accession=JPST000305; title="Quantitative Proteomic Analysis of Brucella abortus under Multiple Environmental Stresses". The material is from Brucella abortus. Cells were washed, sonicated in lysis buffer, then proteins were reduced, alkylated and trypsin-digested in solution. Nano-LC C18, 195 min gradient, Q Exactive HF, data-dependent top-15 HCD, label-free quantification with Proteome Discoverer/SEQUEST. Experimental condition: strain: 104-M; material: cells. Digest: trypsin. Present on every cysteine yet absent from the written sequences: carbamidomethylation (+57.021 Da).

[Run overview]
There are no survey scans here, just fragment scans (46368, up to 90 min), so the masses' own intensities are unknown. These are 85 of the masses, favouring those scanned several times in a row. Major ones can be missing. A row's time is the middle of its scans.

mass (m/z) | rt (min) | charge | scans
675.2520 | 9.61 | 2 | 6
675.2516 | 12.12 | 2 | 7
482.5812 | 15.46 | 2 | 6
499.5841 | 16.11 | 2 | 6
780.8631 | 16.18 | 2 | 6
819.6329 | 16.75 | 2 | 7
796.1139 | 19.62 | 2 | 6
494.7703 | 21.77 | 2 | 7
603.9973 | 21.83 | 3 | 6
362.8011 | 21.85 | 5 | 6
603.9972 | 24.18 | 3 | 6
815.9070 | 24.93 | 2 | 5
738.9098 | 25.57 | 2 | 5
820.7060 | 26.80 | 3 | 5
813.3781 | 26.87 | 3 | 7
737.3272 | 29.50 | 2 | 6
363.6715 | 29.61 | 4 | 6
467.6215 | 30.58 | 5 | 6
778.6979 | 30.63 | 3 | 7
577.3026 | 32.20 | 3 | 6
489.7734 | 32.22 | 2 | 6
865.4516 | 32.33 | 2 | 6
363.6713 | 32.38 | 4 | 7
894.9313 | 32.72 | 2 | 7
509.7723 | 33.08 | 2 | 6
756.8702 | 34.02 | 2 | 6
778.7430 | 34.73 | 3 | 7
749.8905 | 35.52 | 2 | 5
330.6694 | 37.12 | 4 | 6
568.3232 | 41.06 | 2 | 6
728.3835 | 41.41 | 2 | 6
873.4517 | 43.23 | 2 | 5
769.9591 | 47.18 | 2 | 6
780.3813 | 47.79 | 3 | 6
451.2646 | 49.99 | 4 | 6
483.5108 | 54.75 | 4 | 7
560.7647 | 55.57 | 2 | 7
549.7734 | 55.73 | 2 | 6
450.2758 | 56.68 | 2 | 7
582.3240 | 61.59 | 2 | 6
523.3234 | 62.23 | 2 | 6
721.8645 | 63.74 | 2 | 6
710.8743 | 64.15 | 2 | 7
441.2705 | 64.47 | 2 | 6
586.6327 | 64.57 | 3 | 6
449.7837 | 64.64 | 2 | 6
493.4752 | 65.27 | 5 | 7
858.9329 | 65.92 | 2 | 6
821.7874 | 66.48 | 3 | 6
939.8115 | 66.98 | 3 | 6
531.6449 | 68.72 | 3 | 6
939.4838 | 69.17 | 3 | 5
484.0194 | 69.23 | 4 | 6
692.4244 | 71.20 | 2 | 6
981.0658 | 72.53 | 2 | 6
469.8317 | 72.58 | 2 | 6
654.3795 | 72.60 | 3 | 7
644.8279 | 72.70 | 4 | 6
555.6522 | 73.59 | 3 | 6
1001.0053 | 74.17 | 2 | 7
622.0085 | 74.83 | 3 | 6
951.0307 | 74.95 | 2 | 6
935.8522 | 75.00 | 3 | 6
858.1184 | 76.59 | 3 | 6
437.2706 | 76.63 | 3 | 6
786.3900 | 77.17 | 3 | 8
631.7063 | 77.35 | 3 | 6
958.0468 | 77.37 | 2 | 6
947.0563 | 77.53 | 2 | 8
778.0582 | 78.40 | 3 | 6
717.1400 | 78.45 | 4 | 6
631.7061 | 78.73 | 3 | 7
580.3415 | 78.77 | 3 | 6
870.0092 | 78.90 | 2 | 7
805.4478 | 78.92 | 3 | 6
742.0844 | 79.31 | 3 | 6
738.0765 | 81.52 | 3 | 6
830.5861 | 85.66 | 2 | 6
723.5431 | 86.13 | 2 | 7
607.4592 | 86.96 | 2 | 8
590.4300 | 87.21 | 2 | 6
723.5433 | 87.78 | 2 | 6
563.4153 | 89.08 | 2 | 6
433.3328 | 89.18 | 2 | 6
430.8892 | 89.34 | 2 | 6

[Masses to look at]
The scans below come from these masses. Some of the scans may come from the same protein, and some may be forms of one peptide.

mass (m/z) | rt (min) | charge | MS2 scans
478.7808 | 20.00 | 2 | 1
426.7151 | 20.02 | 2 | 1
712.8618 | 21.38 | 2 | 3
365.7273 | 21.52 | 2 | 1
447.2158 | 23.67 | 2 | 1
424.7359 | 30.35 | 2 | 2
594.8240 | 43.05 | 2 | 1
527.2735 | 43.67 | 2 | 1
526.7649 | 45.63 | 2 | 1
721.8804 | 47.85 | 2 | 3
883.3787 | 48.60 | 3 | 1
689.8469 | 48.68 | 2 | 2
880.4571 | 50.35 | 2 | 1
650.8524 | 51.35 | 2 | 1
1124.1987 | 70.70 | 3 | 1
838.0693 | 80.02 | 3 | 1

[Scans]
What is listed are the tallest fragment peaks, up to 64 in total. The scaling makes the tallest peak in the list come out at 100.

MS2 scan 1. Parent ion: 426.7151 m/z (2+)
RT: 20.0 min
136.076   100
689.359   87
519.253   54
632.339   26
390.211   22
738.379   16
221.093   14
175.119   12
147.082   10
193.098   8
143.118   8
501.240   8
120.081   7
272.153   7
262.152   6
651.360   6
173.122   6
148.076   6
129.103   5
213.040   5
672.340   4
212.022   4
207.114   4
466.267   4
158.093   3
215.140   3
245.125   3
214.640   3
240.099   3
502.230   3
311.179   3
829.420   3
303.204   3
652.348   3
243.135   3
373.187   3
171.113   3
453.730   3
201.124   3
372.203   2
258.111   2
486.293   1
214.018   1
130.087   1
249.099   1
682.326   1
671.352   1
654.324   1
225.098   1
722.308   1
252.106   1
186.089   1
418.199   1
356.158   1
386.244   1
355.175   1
Top candidate: YGIEQSR, near certain, 99%
Interpreted peaks: 175.12 (y1) | 262.15 (y2) | 390.21 (y3) | 519.25 (y4) | 632.34 (y5) | 689.36 (y6) | 221.09 (b2) | 158.09 (y1-NH3) | 245.13 (y2-NH3) | 372.20 (y3-H2O) | 373.19 (y3-NH3) | 501.24 (y4-H2O) | 502.23 (y4-NH3) | 671.35 (y6-H2O) | 193.10 (a2) | 418.20 (prec-NH3++) | 143.12 (int GI-CO) | 171.11 (int GI) | 215.14 (int IE-CO) | 240.10 (int EQ-H2O) | 243.14 (int IE) | 258.11 (int EQ) | 136.08 (immonium Y)

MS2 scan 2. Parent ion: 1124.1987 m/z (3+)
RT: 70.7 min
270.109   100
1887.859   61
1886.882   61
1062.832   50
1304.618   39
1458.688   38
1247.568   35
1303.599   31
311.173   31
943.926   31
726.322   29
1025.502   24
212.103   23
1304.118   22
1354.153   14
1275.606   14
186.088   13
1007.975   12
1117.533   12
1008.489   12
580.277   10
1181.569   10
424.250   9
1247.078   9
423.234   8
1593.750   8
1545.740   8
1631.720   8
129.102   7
Top candidate: ANPGDPNVIMEAFKPGTGPSDSYSVIGMDTFR, very likely, 90%
Interpreted peaks: 423.23 (y3) | 726.32 (y6) | 1025.50 (y9) | 1275.61 (y11) | 1631.72 (y15) | 1886.88 (y18) | 943.93 (y18++) | 1007.98 (y19++) | 1181.57 (y22++) | 1247.08 (y23++) | 1303.60 (y24++) | 1458.69 (y27++) | 186.09 (b2) | 1008.49 (y9-NH3) | 212.10 (int NP) | 270.11 (int PGD) | 311.17 (int PNV)

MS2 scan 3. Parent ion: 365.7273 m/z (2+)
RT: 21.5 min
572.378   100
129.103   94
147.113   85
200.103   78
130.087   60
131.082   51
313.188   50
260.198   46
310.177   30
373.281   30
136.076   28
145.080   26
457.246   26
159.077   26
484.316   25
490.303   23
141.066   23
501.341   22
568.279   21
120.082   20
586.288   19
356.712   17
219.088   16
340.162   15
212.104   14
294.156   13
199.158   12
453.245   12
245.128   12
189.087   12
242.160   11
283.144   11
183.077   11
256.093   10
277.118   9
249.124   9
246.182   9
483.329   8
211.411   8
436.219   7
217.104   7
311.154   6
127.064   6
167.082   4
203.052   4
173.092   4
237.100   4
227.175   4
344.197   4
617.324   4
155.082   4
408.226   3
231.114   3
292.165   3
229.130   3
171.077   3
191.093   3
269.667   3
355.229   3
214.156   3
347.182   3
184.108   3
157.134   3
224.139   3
Top candidate: GTAQILK, near certain, 99%
Interpreted peaks: 147.11 (y1) | 260.20 (y2) | 373.28 (y3) | 501.34 (y4) | 572.38 (y5) | 159.08 (b2) | 129.10 (y1-H2O) | 130.09 (y1-NH3) | 483.33 (y4-H2O) | 484.32 (y4-NH3) | 141.07 (b2-H2O) | 212.10 (b3-H2O) | 340.16 (b4-H2O) | 453.25 (b5-H2O) | 131.08 (a2) | 155.08 (int TA-H2O) | 173.09 (int TA) | 200.10 (int AQ) | 227.18 (int IL) | 313.19 (int AQI)

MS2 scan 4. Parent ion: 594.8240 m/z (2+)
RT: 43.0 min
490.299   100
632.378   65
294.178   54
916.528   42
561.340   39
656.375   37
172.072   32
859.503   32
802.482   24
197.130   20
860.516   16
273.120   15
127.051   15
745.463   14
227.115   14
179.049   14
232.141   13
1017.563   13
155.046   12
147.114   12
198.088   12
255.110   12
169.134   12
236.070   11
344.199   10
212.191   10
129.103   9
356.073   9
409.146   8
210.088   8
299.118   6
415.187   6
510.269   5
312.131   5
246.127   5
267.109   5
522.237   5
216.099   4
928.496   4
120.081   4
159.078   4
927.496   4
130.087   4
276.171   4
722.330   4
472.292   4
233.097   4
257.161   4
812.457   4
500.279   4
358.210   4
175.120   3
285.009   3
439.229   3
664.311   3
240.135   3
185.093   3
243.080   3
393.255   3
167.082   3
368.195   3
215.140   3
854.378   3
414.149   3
Top candidate: GNTGGGLAAPVFK, near certain, 99%
Interpreted peaks: 147.11 (y1) | 294.18 (y2) | 393.26 (y3) | 490.30 (y4) | 561.34 (y5) | 632.38 (y6) | 745.46 (y7) | 802.48 (y8) | 859.50 (y9) | 916.53 (y10) | 1017.56 (y11) | 172.07 (b2) | 273.12 (b3) | 129.10 (y1-H2O) | 130.09 (y1-NH3) | 276.17 (y2-H2O) | 472.29 (y4-H2O) | 500.28 (y11-H2O++) | 155.05 (b2-NH3) | 255.11 (b3-H2O) | 312.13 (b4-H2O) | 159.08 (int TG) | 169.13 (int PV-CO) | 197.13 (int PV) | 198.09 (int NT-H2O) | 216.10 (int NT) | 240.14 (int AAP) | 344.20 (int PVF) | 120.08 (immonium F)

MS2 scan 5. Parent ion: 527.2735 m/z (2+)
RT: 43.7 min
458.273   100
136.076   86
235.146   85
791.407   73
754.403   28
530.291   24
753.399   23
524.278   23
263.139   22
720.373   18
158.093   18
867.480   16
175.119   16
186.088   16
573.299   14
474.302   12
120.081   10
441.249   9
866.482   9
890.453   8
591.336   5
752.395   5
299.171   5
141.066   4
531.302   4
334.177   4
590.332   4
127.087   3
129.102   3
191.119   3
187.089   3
Top candidate: YVAFDPVSR, near certain, 99%
Interpreted peaks: 175.12 (y1) | 458.27 (y4) | 573.30 (y5) | 720.37 (y6) | 791.41 (y7) | 263.14 (b2) | 334.18 (b3) | 158.09 (y1-NH3) | 441.25 (y4-NH3) | 235.15 (a2) | 120.08 (immonium F) | 136.08 (immonium Y)

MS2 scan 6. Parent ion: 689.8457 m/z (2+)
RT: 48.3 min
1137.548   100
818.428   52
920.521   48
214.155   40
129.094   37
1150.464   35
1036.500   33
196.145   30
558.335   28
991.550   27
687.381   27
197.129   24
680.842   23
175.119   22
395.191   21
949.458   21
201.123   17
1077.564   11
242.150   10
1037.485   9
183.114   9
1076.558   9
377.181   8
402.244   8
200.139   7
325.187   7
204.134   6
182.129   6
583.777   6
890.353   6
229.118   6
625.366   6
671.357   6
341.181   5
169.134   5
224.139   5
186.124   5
Top candidate: QITSMMEGVVQR, near certain, 99%
Interpreted peaks: 175.12 (y1) | 402.24 (y3) | 558.34 (y5) | 687.38 (y6) | 818.43 (y7) | 949.46 (y8) | 1036.50 (y9) | 1137.55 (y10) | 242.15 (b2) | 224.14 (b2-H2O) | 325.19 (b3-H2O) | 214.16 (a2) | 680.84 (prec-H2O++)

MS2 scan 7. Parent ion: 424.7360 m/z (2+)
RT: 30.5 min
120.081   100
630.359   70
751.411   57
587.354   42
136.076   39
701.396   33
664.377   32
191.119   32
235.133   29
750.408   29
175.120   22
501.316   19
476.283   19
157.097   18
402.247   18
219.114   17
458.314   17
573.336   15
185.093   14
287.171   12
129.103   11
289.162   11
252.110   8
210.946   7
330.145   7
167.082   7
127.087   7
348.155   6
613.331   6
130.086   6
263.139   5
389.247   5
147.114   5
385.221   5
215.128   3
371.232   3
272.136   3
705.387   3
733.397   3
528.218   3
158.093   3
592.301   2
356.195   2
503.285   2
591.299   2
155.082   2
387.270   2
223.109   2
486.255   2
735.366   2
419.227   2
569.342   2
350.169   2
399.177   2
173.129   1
Top candidate: FAGPSTLR, near certain, 98%
Interpreted peaks: 175.12 (y1) | 389.25 (y3) | 476.28 (y4) | 573.34 (y5) | 287.17 (y5++) | 630.36 (y6) | 701.40 (y7) | 219.11 (b2) | 158.09 (y1-NH3) | 613.33 (y6-NH3) | 191.12 (a2) | 127.09 (int GP-CO) | 155.08 (int GP) | 120.08 (immonium F)
Apparently also in the isolation window: PSYVLGGR [z=2] - 185.09 (b2) | 289.16 (y3) | 348.16 (b3) | 402.25 (y4) | 501.32 (y5) | 664.38 (y6) | 751.41 (y7)

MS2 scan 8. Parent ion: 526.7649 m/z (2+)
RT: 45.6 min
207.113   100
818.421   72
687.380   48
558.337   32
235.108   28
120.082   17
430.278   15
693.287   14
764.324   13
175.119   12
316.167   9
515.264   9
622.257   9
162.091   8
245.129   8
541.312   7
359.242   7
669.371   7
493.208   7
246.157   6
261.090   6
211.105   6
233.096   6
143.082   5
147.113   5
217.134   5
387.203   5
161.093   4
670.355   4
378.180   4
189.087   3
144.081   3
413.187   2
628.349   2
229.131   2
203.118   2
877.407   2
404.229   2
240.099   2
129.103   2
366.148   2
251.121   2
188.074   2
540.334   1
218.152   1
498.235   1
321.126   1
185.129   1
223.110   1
Top candidate: SFMEQALAR, near certain, 99%
Interpreted peaks: 175.12 (y1) | 246.16 (y2) | 359.24 (y3) | 430.28 (y4) | 558.34 (y5) | 687.38 (y6) | 818.42 (y7) | 235.11 (b2) | 366.15 (b3) | 229.13 (y2-NH3) | 541.31 (y5-NH3) | 669.37 (y6-H2O) | 670.36 (y6-NH3) | 207.11 (a2) | 185.13 (int AL) | 233.10 (int ME-CO) | 261.09 (int ME) | 120.08 (immonium F)
Apparently also in the isolation window: STPFAAQIAAEDCAK [z=3] - 147.11 (y1) | 189.09 (b2) | 218.15 (y2) | 378.18 (y3) | 493.21 (y4) | 693.29 (y6) | 764.32 (y7) | 877.41 (y8)

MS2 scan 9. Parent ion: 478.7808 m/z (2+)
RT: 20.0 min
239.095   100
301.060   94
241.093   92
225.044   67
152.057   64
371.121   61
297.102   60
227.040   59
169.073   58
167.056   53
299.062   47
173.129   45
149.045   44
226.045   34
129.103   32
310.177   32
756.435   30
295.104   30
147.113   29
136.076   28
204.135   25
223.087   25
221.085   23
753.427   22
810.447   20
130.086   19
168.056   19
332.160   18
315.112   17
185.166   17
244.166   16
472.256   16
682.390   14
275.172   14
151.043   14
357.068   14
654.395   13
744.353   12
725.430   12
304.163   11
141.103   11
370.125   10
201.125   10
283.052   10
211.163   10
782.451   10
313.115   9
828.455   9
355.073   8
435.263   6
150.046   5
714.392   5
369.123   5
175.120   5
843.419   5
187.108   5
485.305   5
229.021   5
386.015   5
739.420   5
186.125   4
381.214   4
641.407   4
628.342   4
Top candidate: SLDRPLAGK, near certain, 99%
Interpreted peaks: 147.11 (y1) | 204.14 (y2) | 275.17 (y3) | 485.31 (y5) | 641.41 (y6) | 756.44 (y7) | 435.26 (y8++) | 201.13 (b2) | 472.26 (b4) | 682.39 (b6) | 753.43 (b7) | 810.45 (b8) | 129.10 (y1-H2O) | 130.09 (y1-NH3) | 186.13 (y2-H2O) | 187.11 (y2-NH3) | 739.42 (y7-NH3) | 173.13 (a2) | 654.40 (a6) | 725.43 (a7) | 782.45 (a8)

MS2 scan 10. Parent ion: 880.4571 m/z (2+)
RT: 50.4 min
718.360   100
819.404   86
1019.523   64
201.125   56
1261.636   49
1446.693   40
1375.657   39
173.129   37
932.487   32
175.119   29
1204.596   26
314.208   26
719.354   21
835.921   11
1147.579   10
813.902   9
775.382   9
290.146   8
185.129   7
Top candidate: SIIANGGQSITPSMIDR, near certain, 99%
Interpreted peaks: 175.12 (y1) | 290.15 (y2) | 718.36 (y6) | 819.40 (y7) | 932.49 (y8) | 1019.52 (y9) | 1147.58 (y10) | 1204.60 (y11) | 1261.64 (y12) | 1375.66 (y13) | 1446.69 (y14) | 201.13 (b2) | 314.21 (b3) | 173.13 (a2) | 185.13 (int IA)

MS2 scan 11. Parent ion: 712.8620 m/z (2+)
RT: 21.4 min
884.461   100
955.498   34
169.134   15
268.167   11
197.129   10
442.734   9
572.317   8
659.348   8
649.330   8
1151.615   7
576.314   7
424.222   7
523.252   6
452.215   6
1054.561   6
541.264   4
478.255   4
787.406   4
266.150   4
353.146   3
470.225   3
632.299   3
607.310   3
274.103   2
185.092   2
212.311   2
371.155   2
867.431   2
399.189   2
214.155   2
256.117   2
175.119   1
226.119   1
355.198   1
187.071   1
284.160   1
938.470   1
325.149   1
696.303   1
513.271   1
Top candidate: EGSPVAPQSPQATR, near certain, 99%
Interpreted peaks: 175.12 (y1) | 572.32 (y5) | 659.35 (y6) | 787.41 (y7) | 884.46 (y8) | 442.73 (y8++) | 955.50 (y9) | 478.26 (y9++) | 1054.56 (y10) | 1151.62 (y11) | 576.31 (y11++) | 187.07 (b2) | 274.10 (b3) | 371.16 (b4) | 470.23 (b5) | 541.26 (b6) | 867.43 (y8-NH3) | 938.47 (y9-NH3) | 353.15 (b4-H2O) | 452.22 (b5-H2O) | 523.25 (b6-H2O) | 513.27 (a6) | 169.13 (int PV-CO) | 185.09 (int SP) | 197.13 (int PV) | 226.12 (int PQ) | 266.15 (int SPV-H2O) | 268.17 (int PVA) | 284.16 (int SPV) | 355.20 (int SPVA)

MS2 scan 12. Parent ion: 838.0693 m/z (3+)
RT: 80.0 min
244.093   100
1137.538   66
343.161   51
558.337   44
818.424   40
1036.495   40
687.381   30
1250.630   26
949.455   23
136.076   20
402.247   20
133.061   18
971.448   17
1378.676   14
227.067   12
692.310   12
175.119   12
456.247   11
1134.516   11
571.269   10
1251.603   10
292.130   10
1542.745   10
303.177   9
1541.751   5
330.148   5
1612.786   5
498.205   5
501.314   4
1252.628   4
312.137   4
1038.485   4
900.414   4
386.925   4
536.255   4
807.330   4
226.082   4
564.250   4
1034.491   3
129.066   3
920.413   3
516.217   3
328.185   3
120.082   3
Relative to scan 6, this peptide measures about 1133.51 Da heavier. Shared peaks include scan 6's y1, y3, y5, y6, y7, y8, y9 and y10.
Top candidate: DQVLDPMTAYQITSMMEGVVQR, near certain, 99%
Interpreted peaks: 175.12 (y1) | 303.18 (y2) | 402.25 (y3) | 501.31 (y4) | 558.34 (y5) | 687.38 (y6) | 818.42 (y7) | 949.46 (y8) | 1036.50 (y9) | 1137.54 (y10) | 1250.63 (y11) | 1378.68 (y12) | 1541.75 (y13) | 1612.79 (y14) | 244.09 (b2) | 343.16 (b3) | 456.25 (b4) | 571.27 (b5) | 900.41 (b8) | 971.45 (b9) | 1134.52 (b10) | 226.08 (b2-H2O) | 227.07 (b2-NH3) | 292.13 (int YQ) | 312.14 (int PMT-H2O) | 328.19 (int VLD) | 330.15 (int PMT) | 564.25 (int PMTAY) | 692.31 (int PMTAYQ) | 136.08 (immonium Y) | 1542.75 (y13 iso1)

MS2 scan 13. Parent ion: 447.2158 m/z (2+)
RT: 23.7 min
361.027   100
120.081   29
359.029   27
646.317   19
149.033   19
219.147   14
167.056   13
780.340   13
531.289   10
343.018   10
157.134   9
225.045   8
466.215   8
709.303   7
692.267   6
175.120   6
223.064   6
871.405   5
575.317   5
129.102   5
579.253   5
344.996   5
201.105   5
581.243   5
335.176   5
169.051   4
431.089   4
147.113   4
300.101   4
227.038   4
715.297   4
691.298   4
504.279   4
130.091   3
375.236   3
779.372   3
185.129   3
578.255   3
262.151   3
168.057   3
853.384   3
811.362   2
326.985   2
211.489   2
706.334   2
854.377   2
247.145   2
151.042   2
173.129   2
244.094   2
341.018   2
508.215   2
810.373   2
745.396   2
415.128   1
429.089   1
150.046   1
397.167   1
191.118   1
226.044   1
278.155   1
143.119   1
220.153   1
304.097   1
Top candidate: LAQDMGMK, very likely, 90%
Interpreted peaks: 147.11 (y1) | 278.16 (y2) | 335.18 (y3) | 466.22 (y4) | 581.24 (y5) | 709.30 (y6) | 780.34 (y7) | 185.13 (b2) | 129.10 (y1-H2O) | 691.30 (y6-H2O) | 157.13 (a2)

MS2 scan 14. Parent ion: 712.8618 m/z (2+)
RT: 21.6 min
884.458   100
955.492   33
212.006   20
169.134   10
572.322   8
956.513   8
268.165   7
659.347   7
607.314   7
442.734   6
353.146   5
Same precursor as scan 11 and at about the same time. The peaks in common include that scan's y5, y6, y8, y8++ and y9.
Top candidate: EGSPVAPQSPQATR, very likely, 90%
Interpreted peaks: 572.32 (y5) | 659.35 (y6) | 884.46 (y8) | 442.73 (y8++) | 955.49 (y9) | 353.15 (b4-H2O) | 268.17 (int PVA)

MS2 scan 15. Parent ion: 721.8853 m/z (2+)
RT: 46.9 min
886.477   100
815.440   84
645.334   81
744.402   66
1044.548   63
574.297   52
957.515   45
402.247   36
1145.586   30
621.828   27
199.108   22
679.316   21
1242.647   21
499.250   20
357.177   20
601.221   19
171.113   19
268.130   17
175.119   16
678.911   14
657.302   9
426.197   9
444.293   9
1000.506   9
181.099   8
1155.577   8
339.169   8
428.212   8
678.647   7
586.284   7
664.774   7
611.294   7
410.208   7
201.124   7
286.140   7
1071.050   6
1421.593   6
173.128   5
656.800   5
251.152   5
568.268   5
Top candidate: ISPTSAAAVAGDLGGR, near certain, 99%
Interpreted peaks: 175.12 (y1) | 402.25 (y4) | 574.30 (y6) | 645.33 (y7) | 744.40 (y8) | 815.44 (y9) | 886.48 (y10) | 957.52 (y11) | 1044.55 (y12) | 1145.59 (y13) | 1242.65 (y14) | 621.83 (y14++) | 201.12 (b2) | 173.13 (a2) | 171.11 (int AV) | 181.10 (int PT-H2O) | 199.11 (int PT) | 268.13 (int SPT-H2O) | 286.14 (int SPT) | 357.18 (int PTSA) | 428.21 (int PTSAA) | 499.25 (int PTSAAA)

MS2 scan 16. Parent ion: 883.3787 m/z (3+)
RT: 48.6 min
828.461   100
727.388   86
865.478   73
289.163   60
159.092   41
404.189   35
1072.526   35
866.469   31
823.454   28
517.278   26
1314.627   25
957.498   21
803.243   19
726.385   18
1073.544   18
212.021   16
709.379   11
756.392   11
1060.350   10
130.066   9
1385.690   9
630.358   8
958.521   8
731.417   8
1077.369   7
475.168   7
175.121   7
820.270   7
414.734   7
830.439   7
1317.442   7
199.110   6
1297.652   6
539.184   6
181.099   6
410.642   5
Top candidate: QCEGCNAQEWANQDEPTLIDNR, near certain, 99%
Interpreted peaks: 175.12 (y1) | 289.16 (y2) | 404.19 (y3) | 517.28 (y4) | 630.36 (y5) | 731.42 (y6) | 828.46 (y7) | 414.73 (y7++) | 957.50 (y8) | 1072.53 (y9) | 1314.63 (y11) | 1385.69 (y12) | 475.17 (b4) | 820.27 (b7) | 1077.37 (b9) | 803.24 (b7-NH3) | 1060.35 (b9-NH3) | 1317.44 (b11-NH3) | 181.10 (int PT-H2O) | 199.11 (int PT) | 159.09 (immonium W)

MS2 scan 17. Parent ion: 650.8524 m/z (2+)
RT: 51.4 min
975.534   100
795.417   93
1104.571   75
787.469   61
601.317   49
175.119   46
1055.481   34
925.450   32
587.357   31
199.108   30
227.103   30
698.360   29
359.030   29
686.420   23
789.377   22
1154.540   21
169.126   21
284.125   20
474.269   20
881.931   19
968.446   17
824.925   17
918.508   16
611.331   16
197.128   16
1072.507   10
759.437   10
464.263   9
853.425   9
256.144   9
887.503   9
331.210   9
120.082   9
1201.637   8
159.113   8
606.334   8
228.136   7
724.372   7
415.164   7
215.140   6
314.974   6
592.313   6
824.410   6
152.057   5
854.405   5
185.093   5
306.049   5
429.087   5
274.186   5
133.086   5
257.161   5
Top candidate: VPEGMTVIAIDR, near certain, 99%
Interpreted peaks: 175.12 (y1) | 474.27 (y4) | 587.36 (y5) | 686.42 (y6) | 787.47 (y7) | 918.51 (y8) | 975.53 (y9) | 1104.57 (y10) | 1201.64 (y11) | 601.32 (y11++) | 197.13 (b2) | 592.31 (y11-H2O++) | 199.11 (int PE-CO) | 227.10 (int PE) | 284.13 (int PEG) | 415.16 (int PEGM)
Apparently also in the isolation window: LNPWLDDDGVR [z=2] - 228.14 (b2) | 274.19 (y2) | 331.21 (y3) | 789.38 (y7) | 854.41 (b7) | 1072.51 (y9)

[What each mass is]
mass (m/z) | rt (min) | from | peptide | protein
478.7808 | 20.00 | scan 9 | SLDRPLAGK | Penicillin-binding protein 1A (Q57DJ4)
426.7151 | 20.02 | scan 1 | YGIEQSR | Penicillin-binding protein 1A (Q57DJ4)
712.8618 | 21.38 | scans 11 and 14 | EGSPVAPQSPQATR | Penicillin-binding protein 1A (Q57DJ4)
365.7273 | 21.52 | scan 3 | GTAQILK | Penicillin-binding protein 1A (Q57DJ4)
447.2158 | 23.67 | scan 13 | LAQDMGMK | Penicillin-binding protein 1A (Q57DJ4)
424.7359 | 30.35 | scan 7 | FAGPSTLR | Penicillin-binding protein 1A (Q57DJ4)
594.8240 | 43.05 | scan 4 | GNTGGGLAAPVFK | Penicillin-binding protein 1A (Q57DJ4)
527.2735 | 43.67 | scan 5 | YVAFDPVSR | Threonylcarbamoyl-AMP synthase (Q57EW0)
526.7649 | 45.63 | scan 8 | SFMEQALAR | Penicillin-binding protein 1A (Q57DJ4)
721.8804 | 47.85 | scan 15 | ISPTSAAAVAGDLGGR | Threonylcarbamoyl-AMP synthase (Q57EW0)
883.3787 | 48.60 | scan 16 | QCEGCNAQEWANQDEPTLIDNR | Penicillin-binding protein 1A (Q57DJ4)
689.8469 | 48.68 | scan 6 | QITSMMEGVVQR | Penicillin-binding protein 1A (Q57DJ4)
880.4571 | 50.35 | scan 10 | SIIANGGQSITPSMIDR | Penicillin-binding protein 1A (Q57DJ4)
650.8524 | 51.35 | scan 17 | VPEGMTVIAIDR | Penicillin-binding protein 1A (Q57DJ4)
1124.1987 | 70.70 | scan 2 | ANPGDPNVIMEAFKPGTGPSDSYSVIGMDTFR | Penicillin-binding protein 1A (Q57DJ4)
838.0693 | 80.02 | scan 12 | DQVLDPMTAYQITSMMEGVVQR | Penicillin-binding protein 1A (Q57DJ4)

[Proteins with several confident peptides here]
- Scans 1, 2, 3, 4, 6, 7, 8, 9, 10, 11, 12, 13, 14, 16 and 17: 14 peptides of Penicillin-binding protein 1A (BruAb1_0926, Q57DJ4). These scans cover residues 525-539, 546-553, 591-607, 623-682, 718-739, 747-758 and 764-809 of its 819 residues.
- Scans 5 and 15: 2 peptides of Threonylcarbamoyl-AMP synthase (BruAb1_0428, Q57EW0). These scans cover residues 73-81 and 150-165 of its 323 residues.